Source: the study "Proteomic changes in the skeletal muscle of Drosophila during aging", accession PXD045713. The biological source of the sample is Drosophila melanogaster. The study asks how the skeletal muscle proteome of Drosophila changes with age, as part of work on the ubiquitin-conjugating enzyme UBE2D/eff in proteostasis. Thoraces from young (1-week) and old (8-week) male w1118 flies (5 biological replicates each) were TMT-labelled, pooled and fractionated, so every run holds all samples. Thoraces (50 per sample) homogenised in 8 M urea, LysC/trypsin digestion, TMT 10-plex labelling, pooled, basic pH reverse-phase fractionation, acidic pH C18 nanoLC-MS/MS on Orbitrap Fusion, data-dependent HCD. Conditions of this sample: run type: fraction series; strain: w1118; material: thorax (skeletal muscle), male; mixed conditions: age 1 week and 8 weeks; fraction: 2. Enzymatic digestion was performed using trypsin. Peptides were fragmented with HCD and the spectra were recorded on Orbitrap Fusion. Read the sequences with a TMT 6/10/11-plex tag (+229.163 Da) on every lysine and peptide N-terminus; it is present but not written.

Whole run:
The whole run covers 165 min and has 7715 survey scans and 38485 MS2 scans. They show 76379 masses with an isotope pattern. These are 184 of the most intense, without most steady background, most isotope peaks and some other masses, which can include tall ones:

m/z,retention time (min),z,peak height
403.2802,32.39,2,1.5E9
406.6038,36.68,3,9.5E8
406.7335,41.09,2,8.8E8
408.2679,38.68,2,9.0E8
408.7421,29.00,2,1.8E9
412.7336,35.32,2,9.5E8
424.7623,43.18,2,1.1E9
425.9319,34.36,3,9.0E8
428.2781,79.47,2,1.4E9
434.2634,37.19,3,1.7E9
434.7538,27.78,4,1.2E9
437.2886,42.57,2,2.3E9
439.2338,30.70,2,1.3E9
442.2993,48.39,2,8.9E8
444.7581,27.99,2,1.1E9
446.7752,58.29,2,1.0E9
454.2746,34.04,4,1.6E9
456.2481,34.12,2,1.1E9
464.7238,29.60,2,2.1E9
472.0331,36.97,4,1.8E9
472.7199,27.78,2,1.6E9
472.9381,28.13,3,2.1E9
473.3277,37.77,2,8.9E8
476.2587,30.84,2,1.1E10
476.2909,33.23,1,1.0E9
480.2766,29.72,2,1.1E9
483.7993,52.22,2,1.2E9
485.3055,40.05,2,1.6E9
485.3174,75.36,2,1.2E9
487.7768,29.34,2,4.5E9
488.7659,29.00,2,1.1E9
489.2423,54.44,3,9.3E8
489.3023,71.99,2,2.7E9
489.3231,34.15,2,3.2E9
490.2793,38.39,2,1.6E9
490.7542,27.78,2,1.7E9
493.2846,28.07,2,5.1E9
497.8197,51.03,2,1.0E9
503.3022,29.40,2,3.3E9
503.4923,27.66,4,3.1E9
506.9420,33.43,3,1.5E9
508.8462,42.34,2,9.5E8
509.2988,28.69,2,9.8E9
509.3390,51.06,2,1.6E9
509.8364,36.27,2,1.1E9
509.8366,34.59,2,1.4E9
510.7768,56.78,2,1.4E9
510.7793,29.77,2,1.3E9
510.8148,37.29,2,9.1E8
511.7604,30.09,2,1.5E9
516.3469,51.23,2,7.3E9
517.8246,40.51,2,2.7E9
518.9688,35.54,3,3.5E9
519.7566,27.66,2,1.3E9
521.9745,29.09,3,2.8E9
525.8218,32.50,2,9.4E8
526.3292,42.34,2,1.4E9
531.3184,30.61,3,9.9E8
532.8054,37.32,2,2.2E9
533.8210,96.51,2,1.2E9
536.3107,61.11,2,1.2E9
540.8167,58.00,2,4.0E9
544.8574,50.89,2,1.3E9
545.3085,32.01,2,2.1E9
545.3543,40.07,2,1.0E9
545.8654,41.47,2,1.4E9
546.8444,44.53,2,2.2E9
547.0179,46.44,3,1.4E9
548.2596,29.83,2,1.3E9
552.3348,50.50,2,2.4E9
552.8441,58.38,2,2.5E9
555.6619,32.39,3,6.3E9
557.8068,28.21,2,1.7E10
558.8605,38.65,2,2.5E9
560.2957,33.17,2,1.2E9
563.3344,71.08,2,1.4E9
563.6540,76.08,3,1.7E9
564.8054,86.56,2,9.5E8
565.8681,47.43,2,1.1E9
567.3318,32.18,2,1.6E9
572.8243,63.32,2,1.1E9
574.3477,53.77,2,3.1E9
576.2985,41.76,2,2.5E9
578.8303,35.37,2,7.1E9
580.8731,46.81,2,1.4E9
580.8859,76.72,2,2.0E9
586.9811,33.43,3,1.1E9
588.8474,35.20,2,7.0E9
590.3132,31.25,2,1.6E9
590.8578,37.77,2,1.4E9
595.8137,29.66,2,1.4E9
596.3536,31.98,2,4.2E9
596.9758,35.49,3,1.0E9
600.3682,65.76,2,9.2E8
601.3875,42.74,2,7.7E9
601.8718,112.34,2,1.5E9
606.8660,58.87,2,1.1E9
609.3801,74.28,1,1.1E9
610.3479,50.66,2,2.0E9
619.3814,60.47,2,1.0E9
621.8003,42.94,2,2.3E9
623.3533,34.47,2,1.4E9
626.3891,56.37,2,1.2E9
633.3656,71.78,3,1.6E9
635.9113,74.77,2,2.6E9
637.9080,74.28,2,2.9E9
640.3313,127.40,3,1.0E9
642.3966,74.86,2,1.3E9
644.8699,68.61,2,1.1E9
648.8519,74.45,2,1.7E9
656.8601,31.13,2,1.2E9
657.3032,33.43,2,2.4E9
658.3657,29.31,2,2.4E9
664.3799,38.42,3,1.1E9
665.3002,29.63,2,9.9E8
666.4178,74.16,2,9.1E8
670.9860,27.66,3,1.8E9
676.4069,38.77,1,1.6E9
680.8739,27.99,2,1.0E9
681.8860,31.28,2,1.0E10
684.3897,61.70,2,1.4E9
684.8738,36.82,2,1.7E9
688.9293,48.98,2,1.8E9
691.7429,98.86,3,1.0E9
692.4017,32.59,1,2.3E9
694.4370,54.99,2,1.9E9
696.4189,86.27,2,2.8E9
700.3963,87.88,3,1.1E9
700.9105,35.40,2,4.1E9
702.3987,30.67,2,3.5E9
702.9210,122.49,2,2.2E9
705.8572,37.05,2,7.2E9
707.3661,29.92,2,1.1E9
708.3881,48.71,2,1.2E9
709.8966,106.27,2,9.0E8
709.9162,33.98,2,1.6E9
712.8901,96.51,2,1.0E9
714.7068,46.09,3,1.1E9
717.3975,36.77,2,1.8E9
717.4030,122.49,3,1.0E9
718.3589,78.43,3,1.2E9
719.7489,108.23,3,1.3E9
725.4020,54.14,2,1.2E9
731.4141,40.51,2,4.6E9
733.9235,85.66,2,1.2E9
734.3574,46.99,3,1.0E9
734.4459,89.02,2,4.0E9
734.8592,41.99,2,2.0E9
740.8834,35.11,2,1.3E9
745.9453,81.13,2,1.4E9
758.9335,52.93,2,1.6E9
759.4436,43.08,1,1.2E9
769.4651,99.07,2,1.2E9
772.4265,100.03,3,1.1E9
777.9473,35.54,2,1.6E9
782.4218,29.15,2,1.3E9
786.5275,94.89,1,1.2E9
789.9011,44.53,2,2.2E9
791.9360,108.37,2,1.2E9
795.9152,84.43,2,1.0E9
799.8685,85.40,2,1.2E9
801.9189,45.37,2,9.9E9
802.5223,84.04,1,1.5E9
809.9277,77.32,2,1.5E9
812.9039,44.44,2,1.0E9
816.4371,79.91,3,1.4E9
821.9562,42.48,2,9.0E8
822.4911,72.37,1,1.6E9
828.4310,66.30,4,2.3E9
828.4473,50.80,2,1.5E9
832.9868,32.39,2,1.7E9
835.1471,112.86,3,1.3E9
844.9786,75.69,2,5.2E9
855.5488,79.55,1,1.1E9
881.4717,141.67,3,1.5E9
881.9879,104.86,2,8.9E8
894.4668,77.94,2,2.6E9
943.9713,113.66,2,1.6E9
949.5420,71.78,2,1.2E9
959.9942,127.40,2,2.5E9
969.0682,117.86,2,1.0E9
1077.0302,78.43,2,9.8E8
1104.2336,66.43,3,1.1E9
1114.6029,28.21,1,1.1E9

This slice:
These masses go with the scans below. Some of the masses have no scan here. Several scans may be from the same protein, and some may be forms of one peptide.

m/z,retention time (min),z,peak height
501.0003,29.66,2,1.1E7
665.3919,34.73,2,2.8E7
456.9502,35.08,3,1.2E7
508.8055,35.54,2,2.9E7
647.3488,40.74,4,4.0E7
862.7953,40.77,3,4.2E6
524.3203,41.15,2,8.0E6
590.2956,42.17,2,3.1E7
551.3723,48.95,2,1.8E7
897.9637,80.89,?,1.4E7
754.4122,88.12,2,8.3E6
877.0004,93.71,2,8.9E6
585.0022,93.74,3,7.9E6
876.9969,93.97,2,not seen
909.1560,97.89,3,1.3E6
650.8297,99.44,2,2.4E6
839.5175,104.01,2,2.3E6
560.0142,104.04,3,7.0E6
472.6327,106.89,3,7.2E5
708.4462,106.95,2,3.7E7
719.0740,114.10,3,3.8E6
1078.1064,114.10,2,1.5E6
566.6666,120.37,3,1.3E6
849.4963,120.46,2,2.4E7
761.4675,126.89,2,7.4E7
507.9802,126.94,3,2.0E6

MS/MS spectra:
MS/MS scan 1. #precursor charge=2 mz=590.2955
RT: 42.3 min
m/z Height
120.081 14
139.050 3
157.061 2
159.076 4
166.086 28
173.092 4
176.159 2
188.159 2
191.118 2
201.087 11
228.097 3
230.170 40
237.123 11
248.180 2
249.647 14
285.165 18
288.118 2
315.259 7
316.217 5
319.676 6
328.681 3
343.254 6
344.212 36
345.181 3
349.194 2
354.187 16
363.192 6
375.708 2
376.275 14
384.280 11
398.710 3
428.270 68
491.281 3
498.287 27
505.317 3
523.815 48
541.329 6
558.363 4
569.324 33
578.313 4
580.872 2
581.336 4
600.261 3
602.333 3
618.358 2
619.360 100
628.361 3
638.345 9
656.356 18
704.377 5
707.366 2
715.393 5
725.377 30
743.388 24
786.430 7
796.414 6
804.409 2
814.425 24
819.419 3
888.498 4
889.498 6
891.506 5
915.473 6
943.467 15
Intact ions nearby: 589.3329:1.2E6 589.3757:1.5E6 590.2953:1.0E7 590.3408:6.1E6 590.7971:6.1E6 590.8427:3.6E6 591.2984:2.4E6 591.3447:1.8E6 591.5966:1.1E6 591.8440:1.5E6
Proposed peptide: NPGASSAEAF (0.99)
From: GH19483p (Dmel\CG9581, Q9W5W7)
Annotated peaks:
120.081  immonium F
166.086  y1
230.170  tag ion
237.123  y2
288.118  int. SAE
316.217  a1
344.212  b1
498.287  b3
541.329  a4
569.324  b4
628.361  a5
638.345  b5-H2O
656.356  b5
715.393  a6
725.377  b6-H2O
743.388  b6
786.430  a7
796.414  b7-H2O
814.425  b7
915.473  a8
943.467  b8

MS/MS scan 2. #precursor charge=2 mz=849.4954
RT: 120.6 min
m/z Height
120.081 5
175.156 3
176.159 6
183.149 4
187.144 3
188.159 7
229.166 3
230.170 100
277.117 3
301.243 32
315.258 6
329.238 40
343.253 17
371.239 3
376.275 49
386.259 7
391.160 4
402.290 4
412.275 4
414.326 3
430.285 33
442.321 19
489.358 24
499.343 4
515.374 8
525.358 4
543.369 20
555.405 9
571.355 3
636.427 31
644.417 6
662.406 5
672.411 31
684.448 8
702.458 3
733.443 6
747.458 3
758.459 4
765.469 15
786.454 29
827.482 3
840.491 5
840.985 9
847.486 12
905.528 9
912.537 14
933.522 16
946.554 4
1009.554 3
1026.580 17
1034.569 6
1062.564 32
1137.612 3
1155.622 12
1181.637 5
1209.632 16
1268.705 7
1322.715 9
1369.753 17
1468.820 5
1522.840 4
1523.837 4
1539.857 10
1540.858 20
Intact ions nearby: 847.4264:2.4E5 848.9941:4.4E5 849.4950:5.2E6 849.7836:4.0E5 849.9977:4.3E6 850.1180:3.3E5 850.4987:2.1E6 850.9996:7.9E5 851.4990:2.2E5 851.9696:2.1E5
Proposed peptide: VTLENFEFLK (0.99)
From: RAC serine/threonine-protein kinase (Akt, Q8INB9)
Annotated peaks:
120.081  immonium F
230.170  tag ion
277.117  int. FE
301.243  a1
329.238  b1
376.275  y1
391.160  int. ENF
402.290  a2
412.275  b2-H2O
430.285  b2
489.358  y2
515.374  a3
525.358  b3-H2O
543.369  b3
636.427  y3
644.417  a4
672.411  b4
747.458  y4-H2O
758.459  a5
765.469  y4
786.454  b5
840.491  parent-H2O++
840.985  parent-NH3++
905.528  a6
912.537  y5
933.522  b6
1009.554  y6-NH3
1026.580  y6
1034.569  a7
1062.564  b7
1137.612  y7-H2O
1155.622  y7
1181.637  a8
1209.632  b8
1268.705  y8
1322.715  b9
1369.753  y9

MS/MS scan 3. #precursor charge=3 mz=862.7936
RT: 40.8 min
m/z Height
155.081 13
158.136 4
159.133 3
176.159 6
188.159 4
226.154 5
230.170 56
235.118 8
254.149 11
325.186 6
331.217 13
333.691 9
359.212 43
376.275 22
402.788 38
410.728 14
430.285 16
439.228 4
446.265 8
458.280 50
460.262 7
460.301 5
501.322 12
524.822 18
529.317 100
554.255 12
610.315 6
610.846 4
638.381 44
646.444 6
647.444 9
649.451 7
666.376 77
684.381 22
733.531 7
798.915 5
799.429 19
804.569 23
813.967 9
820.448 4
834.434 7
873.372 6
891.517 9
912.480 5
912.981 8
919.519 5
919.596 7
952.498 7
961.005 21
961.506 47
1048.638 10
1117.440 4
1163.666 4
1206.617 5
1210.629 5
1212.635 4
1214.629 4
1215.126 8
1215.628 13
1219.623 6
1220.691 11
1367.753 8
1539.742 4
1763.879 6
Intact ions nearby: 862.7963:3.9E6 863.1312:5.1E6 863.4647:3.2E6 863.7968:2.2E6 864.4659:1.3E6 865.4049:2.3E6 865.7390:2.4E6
Proposed peptide: EVAHPGVANDFGDEDAKK (0.99)
From: Innexin inx1 (ogre, P27716)
Annotated peaks:
155.081  int. PG
230.170  tag ion
235.118  int. HP
254.149  int. PGV
325.186  int. PGVA
331.217  a1
333.691  b4++
359.212  b1
376.275  y1
402.788  y3++
410.728  b6++
430.285  a2
439.228  int. PGVAN
458.280  b2
460.262  b7++
460.301  y4++
501.322  a3
524.822  y5++
529.317  b3
554.255  int. PGVAND
610.315  b10++
610.846  y7++
638.381  a4
666.376  b4
684.381  y8++
733.531  y2
798.915  y10++
804.569  y3
820.448  b6
834.434  y11++
891.517  a7
912.480  y13++
912.981  y13++ isotope
919.519  b7
919.596  y4
952.498  y14-NH3++
961.005  y14++
961.506  y14++ isotope
1048.638  y5
1163.666  y6
1219.623  b10
1220.691  y7
1367.753  y8

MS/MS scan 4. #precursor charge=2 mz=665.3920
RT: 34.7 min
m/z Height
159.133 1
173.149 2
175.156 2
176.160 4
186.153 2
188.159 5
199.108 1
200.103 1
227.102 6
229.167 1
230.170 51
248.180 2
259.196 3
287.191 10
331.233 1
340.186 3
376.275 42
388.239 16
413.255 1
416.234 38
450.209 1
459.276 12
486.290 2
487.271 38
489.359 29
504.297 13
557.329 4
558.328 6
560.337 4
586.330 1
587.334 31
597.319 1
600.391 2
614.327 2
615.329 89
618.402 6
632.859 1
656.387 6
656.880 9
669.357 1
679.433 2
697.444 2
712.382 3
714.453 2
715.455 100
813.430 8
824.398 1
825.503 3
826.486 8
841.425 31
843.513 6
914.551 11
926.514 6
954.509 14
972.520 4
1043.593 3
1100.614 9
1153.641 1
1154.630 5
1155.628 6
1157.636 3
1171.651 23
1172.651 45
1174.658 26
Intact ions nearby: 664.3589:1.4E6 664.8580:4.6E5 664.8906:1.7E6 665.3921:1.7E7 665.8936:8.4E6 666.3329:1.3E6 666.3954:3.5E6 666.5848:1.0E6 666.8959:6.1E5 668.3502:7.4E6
Proposed peptide: GEAQPEIK (0.99)
From: protein-tyrosine-phosphatase (CG18479, Q0KI81)
Annotated peaks:
199.108  int. PE-CO
200.103  int. AQ
227.102  int. PE
230.170  tag ion
259.196  a1
287.191  b1
340.186  int. PEI
376.275  y1
388.239  a2
413.255  y5-H2O++
416.234  b2
459.276  a3
487.271  b3
489.359  y2
587.334  a4
597.319  b4-H2O
600.391  y3-H2O
615.329  b4
618.402  y3
656.387  parent-H2O++
656.880  parent-NH3++
697.444  y4-H2O
712.382  b5
715.455  y4
813.430  a6
824.398  b6-NH3
825.503  y5-H2O
826.486  y5-NH3
841.425  b6
843.513  y5
914.551  y6
926.514  a7
954.509  b7
1043.593  y7

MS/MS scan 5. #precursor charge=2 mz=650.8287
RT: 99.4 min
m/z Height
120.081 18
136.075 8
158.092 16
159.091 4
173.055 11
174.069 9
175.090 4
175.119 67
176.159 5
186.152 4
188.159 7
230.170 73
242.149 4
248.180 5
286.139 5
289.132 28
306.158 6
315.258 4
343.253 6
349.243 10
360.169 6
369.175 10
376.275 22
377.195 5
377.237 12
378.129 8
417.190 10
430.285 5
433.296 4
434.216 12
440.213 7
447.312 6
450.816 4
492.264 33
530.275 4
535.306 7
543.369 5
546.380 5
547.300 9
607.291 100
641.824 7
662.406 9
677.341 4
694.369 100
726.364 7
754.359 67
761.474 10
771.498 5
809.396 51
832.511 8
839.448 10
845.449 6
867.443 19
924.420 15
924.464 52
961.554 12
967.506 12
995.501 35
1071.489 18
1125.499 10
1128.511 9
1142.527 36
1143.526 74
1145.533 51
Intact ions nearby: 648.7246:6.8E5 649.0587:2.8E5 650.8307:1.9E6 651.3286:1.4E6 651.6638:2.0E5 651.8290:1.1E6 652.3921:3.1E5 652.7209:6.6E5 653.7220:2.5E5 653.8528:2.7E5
Proposed peptide: FDDFLGAMR (0.99)
From: Palmitoyltransferase Hip14 (Hip14, Q9VUW9)
Annotated peaks:
120.081  immonium F
158.092  y1-NH3
175.119  y1
230.170  tag ion
242.149  int. LGA
289.132  y2-NH3
306.158  y2
349.243  a1
360.169  y3-NH3
377.195  y3
377.237  b1
378.129  int. DDF
417.190  y4-NH3
434.216  y4
492.264  b2
530.275  y5-NH3
547.300  y5
607.291  b3
641.824  parent-H2O++
677.341  y6-NH3
694.369  y6
726.364  a4
754.359  b4
809.396  y7
839.448  a5
867.443  b5
924.420  y8
924.464  b6
967.506  a7
995.501  b7

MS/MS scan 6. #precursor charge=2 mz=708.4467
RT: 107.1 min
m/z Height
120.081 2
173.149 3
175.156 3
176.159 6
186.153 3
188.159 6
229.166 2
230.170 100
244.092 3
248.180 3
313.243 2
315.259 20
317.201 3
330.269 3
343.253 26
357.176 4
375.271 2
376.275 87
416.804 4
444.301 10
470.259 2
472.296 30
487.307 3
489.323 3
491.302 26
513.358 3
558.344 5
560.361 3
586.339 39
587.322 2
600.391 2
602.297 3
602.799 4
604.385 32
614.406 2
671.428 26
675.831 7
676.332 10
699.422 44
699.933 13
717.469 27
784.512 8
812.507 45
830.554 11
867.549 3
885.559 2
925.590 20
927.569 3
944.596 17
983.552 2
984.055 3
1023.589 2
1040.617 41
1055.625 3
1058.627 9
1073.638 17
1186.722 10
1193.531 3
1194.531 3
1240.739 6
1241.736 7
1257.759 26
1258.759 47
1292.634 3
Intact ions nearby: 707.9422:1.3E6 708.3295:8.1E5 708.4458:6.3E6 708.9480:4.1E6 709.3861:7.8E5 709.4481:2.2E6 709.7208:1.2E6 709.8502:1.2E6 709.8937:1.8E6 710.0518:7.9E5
Proposed peptide: LENLLLDK (0.99)
From: RAC serine/threonine-protein kinase (Akt, Q8INB9)
Annotated peaks:
230.170  tag ion
244.092  int. EN
315.259  a1
343.253  b1
357.176  int. ENL
376.275  y1
444.301  a2
470.259  int. ENLL
472.296  b2
491.302  y2
558.344  a3
586.339  b3
604.385  y3
671.428  a4
699.422  b4
699.933  parent-NH3++
717.469  y4
784.512  a5
812.507  b5
830.554  y5
925.590  b6
927.569  y6-NH3
944.596  y6
1023.589  b7-NH3
1040.617  b7
1055.625  y7-H2O
1073.638  y7

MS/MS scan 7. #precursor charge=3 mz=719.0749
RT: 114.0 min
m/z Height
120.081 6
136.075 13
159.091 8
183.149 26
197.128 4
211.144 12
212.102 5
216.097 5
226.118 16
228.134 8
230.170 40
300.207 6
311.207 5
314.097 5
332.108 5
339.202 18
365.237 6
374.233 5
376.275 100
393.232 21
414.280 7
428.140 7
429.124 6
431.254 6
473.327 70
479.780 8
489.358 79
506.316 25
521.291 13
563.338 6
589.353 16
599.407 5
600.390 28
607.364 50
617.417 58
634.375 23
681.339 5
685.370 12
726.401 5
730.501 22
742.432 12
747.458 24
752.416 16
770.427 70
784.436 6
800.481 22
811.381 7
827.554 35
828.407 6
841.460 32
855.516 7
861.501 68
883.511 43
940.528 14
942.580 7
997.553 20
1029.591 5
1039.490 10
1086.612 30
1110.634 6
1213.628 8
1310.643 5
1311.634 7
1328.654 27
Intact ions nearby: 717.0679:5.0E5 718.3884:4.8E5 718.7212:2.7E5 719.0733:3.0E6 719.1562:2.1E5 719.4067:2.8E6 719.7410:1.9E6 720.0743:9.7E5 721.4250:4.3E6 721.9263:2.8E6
Proposed peptide: YLTYLNTDDPLQIK (0.99)
From: Transcription elongation factor SPT5 (Spt5, Q9V460)
Annotated peaks:
136.075  immonium Y
183.149  int. PL-CO
211.144  int. PL
216.097  int. NT
228.134  int. LN
230.170  tag ion
314.097  int. TDD-H2O
332.108  int. TDD
339.202  int. PLQ
365.237  a1
376.275  y1
393.232  b1
414.280  y5++
489.358  y2
506.316  b2
589.353  b3-H2O
599.407  y3-H2O
600.390  y3-NH3
607.364  b3
617.417  y3
730.501  y4
742.432  a4
752.416  b4-H2O
770.427  b4
827.554  y5
855.516  a5
883.511  b5
942.580  y6
997.553  b6
1213.628  b8
1310.643  b9-H2O
1311.634  b9-NH3
1328.654  b9
Likely interfering peptide: YQILNPAGIVGVDDPK/3 at m/z 719.75, with y2 473.327, b2 521.291, b3 634.375, b4 747.458, b5 861.501, b7 1029.591, b8 1086.612

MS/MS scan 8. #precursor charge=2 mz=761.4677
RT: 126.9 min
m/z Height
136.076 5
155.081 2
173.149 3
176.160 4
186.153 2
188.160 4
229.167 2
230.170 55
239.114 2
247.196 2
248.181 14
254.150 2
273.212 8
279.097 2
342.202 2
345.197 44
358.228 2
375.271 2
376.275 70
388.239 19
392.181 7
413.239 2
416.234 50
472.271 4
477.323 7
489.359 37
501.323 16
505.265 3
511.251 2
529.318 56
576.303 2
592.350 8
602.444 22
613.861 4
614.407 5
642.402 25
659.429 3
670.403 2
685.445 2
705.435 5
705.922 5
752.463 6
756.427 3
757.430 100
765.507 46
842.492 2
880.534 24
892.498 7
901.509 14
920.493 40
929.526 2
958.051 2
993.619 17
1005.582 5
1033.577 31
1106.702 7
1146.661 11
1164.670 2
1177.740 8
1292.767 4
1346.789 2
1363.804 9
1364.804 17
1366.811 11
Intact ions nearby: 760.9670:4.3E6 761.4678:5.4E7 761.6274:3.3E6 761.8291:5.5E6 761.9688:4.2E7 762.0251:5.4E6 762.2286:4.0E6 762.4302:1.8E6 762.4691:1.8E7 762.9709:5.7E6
Proposed peptide: DALLDYLIK (0.99)
From: Innexin inx1 (ogre, P27716)
Annotated peaks:
136.076  immonium Y
230.170  tag ion
279.097  int. DY
342.202  int. LLD
345.197  b1
376.275  y1
388.239  a2
392.181  int. LDY
413.239  int. ALLD
416.234  b2
489.359  y2
501.323  a3
505.265  int. LLDY
529.318  b3
602.444  y3
614.407  a4
642.402  b4
752.463  parent-H2O++
757.430  b5
765.507  y4
880.534  y5
892.498  a6
920.493  b6
993.619  y6
1005.582  a7
1033.577  b7
1106.702  y7
1146.661  b8
1177.740  y8

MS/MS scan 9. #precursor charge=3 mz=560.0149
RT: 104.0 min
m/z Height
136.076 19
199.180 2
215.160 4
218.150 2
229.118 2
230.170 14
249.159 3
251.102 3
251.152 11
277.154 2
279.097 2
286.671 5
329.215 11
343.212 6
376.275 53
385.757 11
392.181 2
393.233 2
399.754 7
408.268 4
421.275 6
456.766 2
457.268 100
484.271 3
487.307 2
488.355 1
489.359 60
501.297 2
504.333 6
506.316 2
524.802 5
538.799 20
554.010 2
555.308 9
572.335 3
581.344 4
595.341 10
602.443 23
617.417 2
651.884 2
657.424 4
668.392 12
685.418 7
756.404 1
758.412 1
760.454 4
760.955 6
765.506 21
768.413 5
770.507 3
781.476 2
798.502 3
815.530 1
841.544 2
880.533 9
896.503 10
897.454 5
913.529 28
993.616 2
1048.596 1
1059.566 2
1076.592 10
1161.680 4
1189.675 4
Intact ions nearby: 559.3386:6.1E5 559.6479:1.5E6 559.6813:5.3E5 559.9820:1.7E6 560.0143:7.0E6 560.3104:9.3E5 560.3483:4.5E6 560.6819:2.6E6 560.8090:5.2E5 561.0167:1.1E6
Against scan 8, the neutral mass is about 156.10 Da heavier. The peaks in common include scan 8's y1, y2, y3, y4, y5 and y6. Moved by the same mass: scan 8's b1 to 501.297 (b2 here), b2 to 572.335 (b3 here), b3 to 685.418 (b4 here), b4 to 798.502 (b5 here), b5 to 913.529 (b6 here).
Proposed peptide: RDALLDYLIK (0.99)
From: Innexin inx1 (ogre, P27716)
Annotated peaks:
136.076  immonium Y
229.118  int. LD
230.170  tag ion
249.159  int. YL-CO
251.102  int. DY-CO
251.152  b2++
277.154  int. YL
279.097  int. DY
286.671  b3++
343.212  b4++
376.275  y1
392.181  int. LDY
399.754  b5++
457.268  b6++
484.271  b2-NH3
489.359  y2
501.297  b2
538.799  b7++
554.010  parent-H2O+++
555.308  b3-NH3
572.335  b3
595.341  b8++
602.443  y3
651.884  b9++
657.424  a4
668.392  b4-NH3
685.418  b4
765.506  y4
770.507  a5
781.476  b5-NH3
798.502  b5
880.533  y5
896.503  b6-NH3
913.529  b6
993.616  y6
1048.596  a7
1059.566  b7-NH3
1076.592  b7
1161.680  a8
1189.675  b8

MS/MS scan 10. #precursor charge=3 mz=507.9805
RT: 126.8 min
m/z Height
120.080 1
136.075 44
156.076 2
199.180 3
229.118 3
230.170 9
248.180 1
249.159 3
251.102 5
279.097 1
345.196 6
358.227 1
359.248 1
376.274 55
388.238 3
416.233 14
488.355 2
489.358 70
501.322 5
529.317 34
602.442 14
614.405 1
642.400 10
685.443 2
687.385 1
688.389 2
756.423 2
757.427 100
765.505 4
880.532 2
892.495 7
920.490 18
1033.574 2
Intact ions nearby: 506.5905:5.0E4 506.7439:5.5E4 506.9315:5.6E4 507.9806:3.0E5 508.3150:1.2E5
The same neutral mass as scan 8, in a different charge state and at about the same time. Recurring here: scan 8's b5, b6, b7, y1, y2, y3, y4 and y5.
Proposed peptide: DALLDYLIK (0.99)
From: Innexin inx1 (ogre, P27716)
Annotated peaks:
136.075  immonium Y
229.118  int. LD
230.170  tag ion
251.102  int. DY-CO
279.097  int. DY
345.196  b1
359.248  y1-NH3
376.274  y1
388.238  a2
416.233  b2
489.358  y2
501.322  a3
529.317  b3
602.442  y3
614.405  a4
642.400  b4
757.427  b5
765.505  y4
880.532  y5
892.495  a6
920.490  b6
1033.574  b7

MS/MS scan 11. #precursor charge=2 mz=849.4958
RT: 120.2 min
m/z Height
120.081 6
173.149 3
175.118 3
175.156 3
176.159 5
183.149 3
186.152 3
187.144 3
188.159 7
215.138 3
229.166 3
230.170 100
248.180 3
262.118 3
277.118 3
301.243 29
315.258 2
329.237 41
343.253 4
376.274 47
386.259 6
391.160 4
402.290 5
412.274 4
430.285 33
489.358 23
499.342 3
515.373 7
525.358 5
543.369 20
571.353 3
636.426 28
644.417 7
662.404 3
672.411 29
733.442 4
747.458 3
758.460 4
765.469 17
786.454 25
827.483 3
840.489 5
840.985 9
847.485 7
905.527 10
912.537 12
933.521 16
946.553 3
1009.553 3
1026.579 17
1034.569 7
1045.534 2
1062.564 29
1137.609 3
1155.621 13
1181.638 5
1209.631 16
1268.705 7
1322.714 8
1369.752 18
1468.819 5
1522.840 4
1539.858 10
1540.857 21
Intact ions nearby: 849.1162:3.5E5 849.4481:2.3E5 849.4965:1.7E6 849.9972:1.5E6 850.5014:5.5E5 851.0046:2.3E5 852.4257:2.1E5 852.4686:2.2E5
Same precursor as scan 2 and at about the same time. The peaks in common include scan 2's y2, y3, y4, y5, y6, y7, y8 and y9.
Proposed peptide: VTLENFEFLK (0.99)
From: RAC serine/threonine-protein kinase (Akt, Q8INB9)
Annotated peaks:
120.081  immonium F
187.144  int. TL-CO
215.138  int. TL
230.170  tag ion
262.118  int. NF
277.118  int. FE
301.243  a1
329.237  b1
376.274  y1
391.160  int. ENF
402.290  a2
412.274  b2-H2O
430.285  b2
489.358  y2
515.373  a3
525.358  b3-H2O
543.369  b3
636.426  y3
644.417  a4
672.411  b4
747.458  y4-H2O
758.460  a5
765.469  y4
786.454  b5
840.489  parent-H2O++
840.985  parent-NH3++
905.527  a6
912.537  y5
933.521  b6
1009.553  y6-NH3
1026.579  y6
1034.569  a7
1045.534  b7-NH3
1062.564  b7
1137.609  y7-H2O
1155.621  y7
1181.638  a8
1209.631  b8
1268.705  y8
1322.714  b9
1369.752  y9

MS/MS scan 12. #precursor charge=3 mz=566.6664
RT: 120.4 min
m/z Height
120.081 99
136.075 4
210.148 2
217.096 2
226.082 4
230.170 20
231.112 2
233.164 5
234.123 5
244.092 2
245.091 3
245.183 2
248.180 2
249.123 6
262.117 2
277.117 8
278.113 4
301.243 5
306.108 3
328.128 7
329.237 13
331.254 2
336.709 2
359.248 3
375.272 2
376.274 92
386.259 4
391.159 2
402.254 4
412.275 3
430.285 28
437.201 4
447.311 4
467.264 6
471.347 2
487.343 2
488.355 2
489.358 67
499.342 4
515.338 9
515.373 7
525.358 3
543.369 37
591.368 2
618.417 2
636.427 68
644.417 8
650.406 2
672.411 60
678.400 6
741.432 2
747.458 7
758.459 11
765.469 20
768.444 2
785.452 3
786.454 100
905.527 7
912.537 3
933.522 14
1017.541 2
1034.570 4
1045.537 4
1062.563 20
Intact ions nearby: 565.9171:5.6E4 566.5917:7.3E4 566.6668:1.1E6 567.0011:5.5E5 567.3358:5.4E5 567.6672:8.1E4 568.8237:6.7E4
The same neutral mass as scan 11, in a different charge state and at about the same time. The peaks in common include that scan's b5, b6, b7, y1, y2, y3, y4 and y5.
Proposed peptide: VTLENFEFLK (0.99)
From: RAC serine/threonine-protein kinase (Akt, Q8INB9)
Annotated peaks:
120.081  immonium F
226.082  int. EN-H2O
230.170  tag ion
234.123  int. NF-CO
244.092  int. EN
245.183  y2++
249.123  int. FE-CO
262.117  int. NF
277.117  int. FE
301.243  a1
329.237  b1
359.248  y1-NH3
376.274  y1
391.159  int. ENF
412.275  b2-H2O
430.285  b2
471.347  y2-H2O
489.358  y2
515.373  a3
525.358  b3-H2O
543.369  b3
618.417  y3-H2O
636.427  y3
644.417  a4
672.411  b4
747.458  y4-H2O
758.459  a5
765.469  y4
768.444  b5-H2O
786.454  b5
905.527  a6
912.537  y5
933.522  b6
1034.570  a7
1045.537  b7-NH3
1062.563  b7

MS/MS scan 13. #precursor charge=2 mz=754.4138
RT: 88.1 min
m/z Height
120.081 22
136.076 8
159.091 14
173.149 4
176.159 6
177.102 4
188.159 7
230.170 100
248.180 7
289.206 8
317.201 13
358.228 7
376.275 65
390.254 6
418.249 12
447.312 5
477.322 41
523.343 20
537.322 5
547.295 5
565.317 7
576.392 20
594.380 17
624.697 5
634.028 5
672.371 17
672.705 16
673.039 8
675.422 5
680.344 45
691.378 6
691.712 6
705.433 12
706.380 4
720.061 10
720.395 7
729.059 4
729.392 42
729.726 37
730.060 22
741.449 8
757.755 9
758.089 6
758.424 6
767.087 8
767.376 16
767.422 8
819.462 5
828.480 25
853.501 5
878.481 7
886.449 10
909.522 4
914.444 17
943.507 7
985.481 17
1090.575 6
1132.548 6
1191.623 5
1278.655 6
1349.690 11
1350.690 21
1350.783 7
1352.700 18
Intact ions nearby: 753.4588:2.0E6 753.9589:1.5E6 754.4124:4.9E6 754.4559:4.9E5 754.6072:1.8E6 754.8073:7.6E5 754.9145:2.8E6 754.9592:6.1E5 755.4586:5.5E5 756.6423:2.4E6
Proposed peptide: STFDSFAFK (0.99)
From: Exocyst complex component 6 (Sec15, Q9VDE6)
Annotated peaks:
120.081  immonium F
230.170  tag ion
289.206  a1
317.201  b1
376.275  y1
390.254  a2
418.249  b2
523.343  y2
537.322  a3
565.317  b3
594.380  y3
680.344  b4
741.449  y4
767.376  b5
828.480  y5
886.449  a6
914.444  b6
943.507  y6
985.481  b7
1090.575  y7
1132.548  b8
1191.623  y8

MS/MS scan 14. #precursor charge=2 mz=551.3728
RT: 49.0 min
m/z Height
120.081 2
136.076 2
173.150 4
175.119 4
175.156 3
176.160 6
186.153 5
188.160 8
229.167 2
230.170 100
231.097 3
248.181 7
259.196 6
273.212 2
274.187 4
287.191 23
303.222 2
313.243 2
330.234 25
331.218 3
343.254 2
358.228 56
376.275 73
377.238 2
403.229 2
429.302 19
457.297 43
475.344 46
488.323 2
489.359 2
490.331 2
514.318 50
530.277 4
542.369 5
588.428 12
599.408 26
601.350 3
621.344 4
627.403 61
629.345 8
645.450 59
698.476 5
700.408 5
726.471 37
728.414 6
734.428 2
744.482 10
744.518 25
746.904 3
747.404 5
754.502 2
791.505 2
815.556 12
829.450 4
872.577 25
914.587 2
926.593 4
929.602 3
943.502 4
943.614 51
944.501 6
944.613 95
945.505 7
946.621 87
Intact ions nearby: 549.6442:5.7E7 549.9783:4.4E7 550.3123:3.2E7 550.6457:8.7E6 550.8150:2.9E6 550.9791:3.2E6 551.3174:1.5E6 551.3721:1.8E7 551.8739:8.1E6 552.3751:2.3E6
Proposed peptide: GAVGIVK (0.99)
From: Transcription elongation factor SPT5 (Spt5, Q9V460)
Annotated peaks:
230.170  tag ion
259.196  a1
287.191  b1
330.234  a2
358.228  b2
376.275  y1
429.302  a3
457.297  b3
475.344  y2
514.318  b4
542.369  parent-H2O++
588.428  y3
599.408  a5
627.403  b5
645.450  y4
698.476  a6
726.471  b6
744.518  y5
815.556  y6

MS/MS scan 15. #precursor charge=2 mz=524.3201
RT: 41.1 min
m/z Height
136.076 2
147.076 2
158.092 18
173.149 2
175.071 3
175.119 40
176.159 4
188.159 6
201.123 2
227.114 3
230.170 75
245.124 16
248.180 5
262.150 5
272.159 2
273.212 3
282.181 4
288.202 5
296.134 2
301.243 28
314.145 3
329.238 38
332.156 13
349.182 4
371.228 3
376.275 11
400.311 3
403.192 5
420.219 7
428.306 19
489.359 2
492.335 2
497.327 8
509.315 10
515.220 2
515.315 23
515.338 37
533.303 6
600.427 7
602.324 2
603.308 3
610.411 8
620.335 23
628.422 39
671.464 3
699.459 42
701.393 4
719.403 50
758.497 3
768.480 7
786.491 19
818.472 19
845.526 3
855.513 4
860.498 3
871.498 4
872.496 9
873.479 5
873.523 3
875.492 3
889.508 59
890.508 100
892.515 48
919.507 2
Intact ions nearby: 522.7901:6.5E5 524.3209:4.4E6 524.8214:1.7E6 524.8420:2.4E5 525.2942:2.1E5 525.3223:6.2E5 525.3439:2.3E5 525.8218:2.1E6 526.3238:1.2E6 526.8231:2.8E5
Proposed peptide: VVSLASSR (0.99)
From: RE34447p (CG5059-RB, D3DN08)
Annotated peaks:
147.076  int. SS-CO
158.092  y1-NH3
175.071  int. SS
175.119  y1
201.123  int. SL
230.170  tag ion
245.124  y2-NH3
262.150  y2
272.159  int. SLA
301.243  a1
329.238  b1
332.156  y3-NH3
349.182  y3
371.228  int. VSLA
400.311  a2
403.192  y4-NH3
420.219  y4
428.306  b2
497.327  b3-H2O
515.315  parent-H2O++
515.338  b3
533.303  y5
600.427  a4
602.324  y6-H2O
603.308  y6-NH3
610.411  b4-H2O
620.335  y6
628.422  b4
671.464  a5
699.459  b5
701.393  y7-H2O
719.403  y7
758.497  a6
768.480  b6-H2O
786.491  b6
845.526  a7
855.513  b7-H2O
873.523  b7

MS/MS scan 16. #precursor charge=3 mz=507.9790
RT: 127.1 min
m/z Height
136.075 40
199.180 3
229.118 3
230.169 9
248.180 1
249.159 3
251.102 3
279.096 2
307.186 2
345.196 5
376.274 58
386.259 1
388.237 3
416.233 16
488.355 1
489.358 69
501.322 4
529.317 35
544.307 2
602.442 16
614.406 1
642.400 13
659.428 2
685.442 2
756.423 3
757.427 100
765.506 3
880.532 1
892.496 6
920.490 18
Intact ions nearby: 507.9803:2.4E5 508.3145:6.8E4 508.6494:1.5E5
The same precursor as scan 10 and at about the same time. Recurring here: that scan's b4, b5, b6, y1, y2, y3, y4 and y5.
Proposed peptide: DALLDYLIK (0.99)
From: Innexin inx1 (ogre, P27716)
Annotated peaks:
136.075  immonium Y
229.118  int. LD
230.169  tag ion
251.102  int. DY-CO
279.096  int. DY
345.196  b1
376.274  y1
388.237  a2
416.233  b2
489.358  y2
501.322  a3
529.317  b3
602.442  y3
614.406  a4
642.400  b4
757.427  b5
765.506  y4
880.532  y5
892.496  a6
920.490  b6

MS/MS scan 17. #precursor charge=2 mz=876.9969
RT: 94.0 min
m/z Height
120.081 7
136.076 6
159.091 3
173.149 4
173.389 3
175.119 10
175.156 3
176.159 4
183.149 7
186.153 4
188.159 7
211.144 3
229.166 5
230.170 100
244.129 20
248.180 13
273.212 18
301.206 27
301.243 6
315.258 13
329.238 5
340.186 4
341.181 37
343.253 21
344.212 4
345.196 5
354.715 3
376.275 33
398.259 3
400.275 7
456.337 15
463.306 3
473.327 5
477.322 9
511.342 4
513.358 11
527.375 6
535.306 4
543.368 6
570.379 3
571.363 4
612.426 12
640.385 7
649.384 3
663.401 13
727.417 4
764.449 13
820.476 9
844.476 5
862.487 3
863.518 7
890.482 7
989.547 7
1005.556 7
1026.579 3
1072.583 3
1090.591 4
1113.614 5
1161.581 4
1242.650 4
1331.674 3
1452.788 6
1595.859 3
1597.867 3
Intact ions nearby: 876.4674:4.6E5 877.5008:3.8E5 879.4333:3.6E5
Proposed peptide: APIESYVTWTK (0.99)
From: IP20606p (CG33228-RA, B3DNG1)
Annotated peaks:
136.076  immonium Y
159.091  immonium W
230.170  tag ion
273.212  a1
301.206  b1
340.186  int. PIE
376.275  y1
398.259  b2
477.322  y2
511.342  b3
640.385  b4
663.401  y3
727.417  b5
764.449  y4
862.487  a6
863.518  y5
890.482  b6
989.547  b7
1026.579  y6
1072.583  b8-H2O
1090.591  b8
1113.614  y7
1242.650  y8
1452.788  y10

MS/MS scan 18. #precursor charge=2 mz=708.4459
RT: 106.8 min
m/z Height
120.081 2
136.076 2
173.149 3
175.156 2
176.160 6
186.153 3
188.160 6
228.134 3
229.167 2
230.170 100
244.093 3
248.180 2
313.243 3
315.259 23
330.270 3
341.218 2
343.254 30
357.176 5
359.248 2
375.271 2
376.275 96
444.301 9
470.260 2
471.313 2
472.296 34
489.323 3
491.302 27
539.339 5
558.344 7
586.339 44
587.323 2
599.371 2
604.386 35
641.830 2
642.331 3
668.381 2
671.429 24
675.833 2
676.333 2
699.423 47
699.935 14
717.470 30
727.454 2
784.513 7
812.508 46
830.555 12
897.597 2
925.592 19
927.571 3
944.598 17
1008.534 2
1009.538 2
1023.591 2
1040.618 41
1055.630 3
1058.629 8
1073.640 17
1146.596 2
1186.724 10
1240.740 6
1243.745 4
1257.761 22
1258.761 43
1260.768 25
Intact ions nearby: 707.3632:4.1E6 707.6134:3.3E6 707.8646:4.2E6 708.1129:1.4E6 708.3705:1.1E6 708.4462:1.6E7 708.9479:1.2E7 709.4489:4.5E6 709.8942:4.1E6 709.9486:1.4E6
The same precursor as scan 6 and at about the same time. The peaks in common include that scan's b7, y1, y2, y3, y4, y5, y6 and y7.
Proposed peptide: LENLLLDK (0.99)
From: RAC serine/threonine-protein kinase (Akt, Q8INB9)
Annotated peaks:
228.134  int. NL
230.170  tag ion
244.093  int. EN
315.259  a1
341.218  int. NLL
343.254  b1
357.176  int. ENL
359.248  y1-NH3
376.275  y1
444.301  a2
470.260  int. ENLL
472.296  b2
491.302  y2
558.344  a3
586.339  b3
604.386  y3
671.429  a4
699.423  b4
699.935  parent-NH3++
717.470  y4
784.513  a5
812.508  b5
830.555  y5
897.597  a6
925.592  b6
927.571  y6-NH3
944.598  y6
1023.591  b7-NH3
1040.618  b7
1055.630  y7-H2O
1073.640  y7

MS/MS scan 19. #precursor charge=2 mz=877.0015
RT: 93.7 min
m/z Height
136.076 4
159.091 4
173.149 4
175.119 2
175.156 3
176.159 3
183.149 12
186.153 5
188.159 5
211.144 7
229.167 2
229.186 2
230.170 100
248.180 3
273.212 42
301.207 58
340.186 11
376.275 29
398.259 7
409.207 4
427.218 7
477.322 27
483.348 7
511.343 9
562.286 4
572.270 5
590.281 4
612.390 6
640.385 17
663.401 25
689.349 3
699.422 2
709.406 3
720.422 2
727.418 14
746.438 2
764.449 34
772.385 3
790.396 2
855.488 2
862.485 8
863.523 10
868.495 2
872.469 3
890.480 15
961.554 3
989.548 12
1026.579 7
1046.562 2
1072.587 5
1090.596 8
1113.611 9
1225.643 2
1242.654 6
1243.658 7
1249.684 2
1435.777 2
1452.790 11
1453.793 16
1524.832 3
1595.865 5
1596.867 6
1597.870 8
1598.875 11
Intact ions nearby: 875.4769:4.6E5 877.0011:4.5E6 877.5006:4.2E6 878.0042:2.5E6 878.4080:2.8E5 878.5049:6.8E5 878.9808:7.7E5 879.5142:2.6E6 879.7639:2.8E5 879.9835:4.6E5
Same precursor as scan 17 and at about the same time. Shared peaks include scan 17's y2, y3, y4, y5, y6, y7, y8 and y10.
Proposed peptide: APIESYVTWTK (0.99)
From: IP20606p (CG33228-RA, B3DNG1)
Annotated peaks:
136.076  immonium Y
159.091  immonium W
183.149  int. PI-CO
211.144  int. PI
230.170  tag ion
273.212  a1
301.207  b1
340.186  int. PIE
376.275  y1
398.259  b2
427.218  int. PIES
477.322  y2
483.348  a3
511.343  b3
590.281  int. PIESY
612.390  a4
640.385  b4
663.401  y3
689.349  int. PIESYV
699.422  a5
709.406  b5-H2O
727.418  b5
746.438  y4-H2O
764.449  y4
862.485  a6
863.523  y5
872.469  b6-H2O
890.480  b6
961.554  a7
989.548  b7
1026.579  y6
1072.587  b8-H2O
1090.596  b8
1113.611  y7
1242.654  y8
1243.658  y8 isotope
1452.790  y10
1453.793  y10 isotope

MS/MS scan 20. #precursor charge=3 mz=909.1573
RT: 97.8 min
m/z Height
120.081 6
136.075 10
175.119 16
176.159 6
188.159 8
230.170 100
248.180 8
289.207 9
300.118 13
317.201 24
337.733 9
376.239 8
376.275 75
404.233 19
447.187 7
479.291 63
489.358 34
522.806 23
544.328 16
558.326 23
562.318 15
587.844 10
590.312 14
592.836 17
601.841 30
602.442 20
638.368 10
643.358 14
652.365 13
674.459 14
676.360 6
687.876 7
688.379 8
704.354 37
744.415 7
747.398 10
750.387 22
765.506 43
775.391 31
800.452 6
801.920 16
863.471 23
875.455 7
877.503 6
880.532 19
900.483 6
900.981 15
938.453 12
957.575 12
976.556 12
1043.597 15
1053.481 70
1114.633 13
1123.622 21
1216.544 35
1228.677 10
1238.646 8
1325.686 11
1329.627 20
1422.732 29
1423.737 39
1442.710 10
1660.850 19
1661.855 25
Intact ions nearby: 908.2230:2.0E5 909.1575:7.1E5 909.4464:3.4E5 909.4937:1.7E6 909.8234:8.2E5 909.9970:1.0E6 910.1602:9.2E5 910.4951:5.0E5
Proposed peptide: SKPADSASTPSDFLLNNFTVR (0.99)
From: RAC serine/threonine-protein kinase (Akt, Q8INB9)
Annotated peaks:
120.081  immonium F
175.119  y1
230.170  tag ion
289.207  a1
300.118  int. PSD
317.201  b1
337.733  b2++
447.187  int. PSDF
479.291  b5++
522.806  b6++
558.326  b7++
562.318  y9++
592.836  b8-H2O++
601.841  b8++
643.358  b9-H2O++
652.365  b9++
674.459  b2
750.387  y6
801.920  b12++
863.471  y7
875.455  b13++
957.575  b5
976.556  y8
1123.622  y9
1238.646  y10
1325.686  y11
1422.732  y12
1423.737  y12 isotope

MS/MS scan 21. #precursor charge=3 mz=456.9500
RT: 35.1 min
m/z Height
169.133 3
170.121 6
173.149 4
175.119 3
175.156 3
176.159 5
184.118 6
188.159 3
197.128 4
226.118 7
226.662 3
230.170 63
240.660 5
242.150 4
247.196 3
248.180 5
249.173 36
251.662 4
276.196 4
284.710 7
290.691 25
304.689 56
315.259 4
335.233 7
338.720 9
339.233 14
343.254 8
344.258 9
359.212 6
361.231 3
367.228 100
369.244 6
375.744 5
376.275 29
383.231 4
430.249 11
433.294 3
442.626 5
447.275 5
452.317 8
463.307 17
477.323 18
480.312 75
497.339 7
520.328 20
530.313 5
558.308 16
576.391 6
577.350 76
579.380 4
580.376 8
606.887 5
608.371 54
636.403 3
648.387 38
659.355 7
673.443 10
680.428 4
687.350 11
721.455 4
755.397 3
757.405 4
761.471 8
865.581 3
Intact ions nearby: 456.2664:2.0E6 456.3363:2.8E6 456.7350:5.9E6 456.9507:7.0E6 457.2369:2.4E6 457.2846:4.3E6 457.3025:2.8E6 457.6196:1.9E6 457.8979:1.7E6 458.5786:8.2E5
Proposed peptide: HLQLAGGSK (0.99)
From: Transcription elongation factor SPT5 (Spt5, Q9V460)
Annotated peaks:
184.118  b1++
230.170  tag ion
240.660  b2++
242.150  int. LQ
251.662  y3-H2O++
304.689  b3++
339.233  a1
361.231  b4++
367.228  b1
376.275  y1
452.317  a2
463.307  y2
480.312  b2
520.328  y3
577.350  y4
580.376  a3
608.371  b3
648.387  y5
721.455  b4
761.471  y6

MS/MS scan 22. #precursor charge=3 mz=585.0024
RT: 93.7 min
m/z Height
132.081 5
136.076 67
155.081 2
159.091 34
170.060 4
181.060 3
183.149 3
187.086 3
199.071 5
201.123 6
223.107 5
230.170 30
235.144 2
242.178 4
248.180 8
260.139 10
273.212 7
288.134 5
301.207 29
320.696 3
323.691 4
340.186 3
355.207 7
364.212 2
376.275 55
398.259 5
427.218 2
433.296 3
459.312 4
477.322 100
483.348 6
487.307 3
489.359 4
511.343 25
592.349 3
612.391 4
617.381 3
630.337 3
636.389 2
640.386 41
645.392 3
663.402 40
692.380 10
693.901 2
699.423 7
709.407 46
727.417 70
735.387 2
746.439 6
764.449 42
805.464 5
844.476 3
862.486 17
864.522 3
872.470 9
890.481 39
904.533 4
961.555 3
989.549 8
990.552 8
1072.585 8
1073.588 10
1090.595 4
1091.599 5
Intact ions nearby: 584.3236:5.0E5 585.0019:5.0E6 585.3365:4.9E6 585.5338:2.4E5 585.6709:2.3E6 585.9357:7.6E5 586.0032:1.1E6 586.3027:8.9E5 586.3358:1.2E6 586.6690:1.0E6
The same neutral mass as scan 19, in a different charge state and at about the same time. Shared peaks include that scan's b5, b6, b7, b8, y1, y2, y3 and y4.
Proposed peptide: APIESYVTWTK (0.99)
From: IP20606p (CG33228-RA, B3DNG1)
Annotated peaks:
136.076  immonium Y
159.091  immonium W
201.123  int. VT
230.170  tag ion
260.139  int. TW-CO
273.212  a1
288.134  int. TW
301.207  b1
323.691  y3-NH3++
340.186  int. PIE
376.275  y1
398.259  b2
427.218  int. PIES
459.312  y2-H2O
477.322  y2
483.348  a3
511.343  b3
612.391  a4
640.386  b4
645.392  y3-H2O
663.402  y3
699.423  a5
709.407  b5-H2O
727.417  b5
746.439  y4-H2O
764.449  y4
862.486  a6
872.470  b6-H2O
890.481  b6
961.555  a7
989.549  b7
990.552  b7 isotope
1072.585  b8-H2O
1073.588  b8-H2O isotope
1090.595  b8
1091.599  b8 isotope

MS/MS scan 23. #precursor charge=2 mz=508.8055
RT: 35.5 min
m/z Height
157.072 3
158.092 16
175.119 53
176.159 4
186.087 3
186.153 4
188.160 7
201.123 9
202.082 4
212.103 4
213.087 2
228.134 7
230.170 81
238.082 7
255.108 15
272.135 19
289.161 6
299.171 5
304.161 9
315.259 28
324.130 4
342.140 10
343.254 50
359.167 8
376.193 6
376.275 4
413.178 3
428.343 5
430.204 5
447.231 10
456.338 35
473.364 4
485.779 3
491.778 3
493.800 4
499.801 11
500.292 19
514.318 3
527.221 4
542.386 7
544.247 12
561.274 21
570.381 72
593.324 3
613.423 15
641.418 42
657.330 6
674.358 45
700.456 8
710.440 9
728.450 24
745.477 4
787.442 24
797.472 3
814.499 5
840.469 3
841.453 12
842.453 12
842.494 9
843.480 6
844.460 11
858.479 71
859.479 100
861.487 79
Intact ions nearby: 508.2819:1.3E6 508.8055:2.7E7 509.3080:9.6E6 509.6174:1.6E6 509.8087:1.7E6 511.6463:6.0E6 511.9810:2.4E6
Proposed peptide: LLNASNR (0.99)
From: Innexin inx1 (ogre, P27716)
Annotated peaks:
158.092  y1-NH3
175.119  y1
186.087  int. NA
202.082  int. SN
228.134  int. LN
230.170  tag ion
272.135  y2-NH3
289.161  y2
299.171  int. LNA
315.259  a1
343.254  b1
359.167  y3-NH3
376.193  y3
428.343  a2
430.204  y4-NH3
447.231  y4
456.338  b2
499.801  parent-H2O++
500.292  parent-NH3++
542.386  a3
544.247  y5-NH3
561.274  y5
570.381  b3
613.423  a4
641.418  b4
657.330  y6-NH3
674.358  y6
700.456  a5
710.440  b5-H2O
728.450  b5
814.499  a6
842.494  b6

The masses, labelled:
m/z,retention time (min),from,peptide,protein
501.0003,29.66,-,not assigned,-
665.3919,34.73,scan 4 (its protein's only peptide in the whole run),GEAQPEIK,protein-tyrosine-phosphatase (Q0KI81) (rests on one peptide)
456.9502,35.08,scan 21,HLQLAGGSK,Spt5
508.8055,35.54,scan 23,LLNASNR,ogre
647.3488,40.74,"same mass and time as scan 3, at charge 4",EVAHPGVANDFGDEDAKK,ogre
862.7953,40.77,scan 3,EVAHPGVANDFGDEDAKK,ogre
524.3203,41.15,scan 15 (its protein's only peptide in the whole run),VVSLASSR,RE34447p (D3DN08) (rests on one peptide)
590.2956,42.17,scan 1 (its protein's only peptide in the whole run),NPGASSAEAF,GH19483p (Q9W5W7) (rests on one peptide)
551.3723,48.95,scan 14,GAVGIVK,Spt5
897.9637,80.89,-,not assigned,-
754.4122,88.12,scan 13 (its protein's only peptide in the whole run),STFDSFAFK,Sec15 (rests on one peptide)
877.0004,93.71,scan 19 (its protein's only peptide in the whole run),APIESYVTWTK,IP20606p (B3DNG1) (rests on one peptide)
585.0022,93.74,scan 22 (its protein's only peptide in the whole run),APIESYVTWTK,IP20606p (B3DNG1) (rests on one peptide)
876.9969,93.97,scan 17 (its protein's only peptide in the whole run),APIESYVTWTK,IP20606p (B3DNG1) (rests on one peptide)
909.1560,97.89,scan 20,SKPADSASTPSDFLLNNFTVR,Akt
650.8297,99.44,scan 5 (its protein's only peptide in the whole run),FDDFLGAMR,Hip14 (rests on one peptide)
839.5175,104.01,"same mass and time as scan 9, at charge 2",RDALLDYLIK,ogre
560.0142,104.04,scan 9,RDALLDYLIK,ogre
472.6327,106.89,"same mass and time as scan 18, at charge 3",LENLLLDK,Akt
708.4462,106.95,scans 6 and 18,LENLLLDK,Akt
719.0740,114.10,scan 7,YLTYLNTDDPLQIK,Spt5
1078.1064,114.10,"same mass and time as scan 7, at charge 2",YLTYLNTDDPLQIK,Spt5
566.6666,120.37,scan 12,VTLENFEFLK,Akt
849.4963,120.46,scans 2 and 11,VTLENFEFLK,Akt
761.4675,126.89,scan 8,DALLDYLIK,ogre
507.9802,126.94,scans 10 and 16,DALLDYLIK,ogre

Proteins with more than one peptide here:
- Scans 2, 6, 11, 12, 18 and 20: 3 peptides of RAC serine/threonine-protein kinase (Akt, Q8INB9). These scans cover residues 141-161, 261-270 and 392-399 of its 611 residues.
- Scans 3, 8, 9, 10, 16 and 23: 4 peptides of Innexin inx1 (ogre, P27716). These scans cover residues 87-104, 159-168 and 302-308 of its 362 residues.
- Scans 7, 14 and 21: 3 peptides of Transcription elongation factor SPT5 (Spt5, Q9V460). These scans cover residues 237-250, 683-691 and 755-761 of its 1078 residues.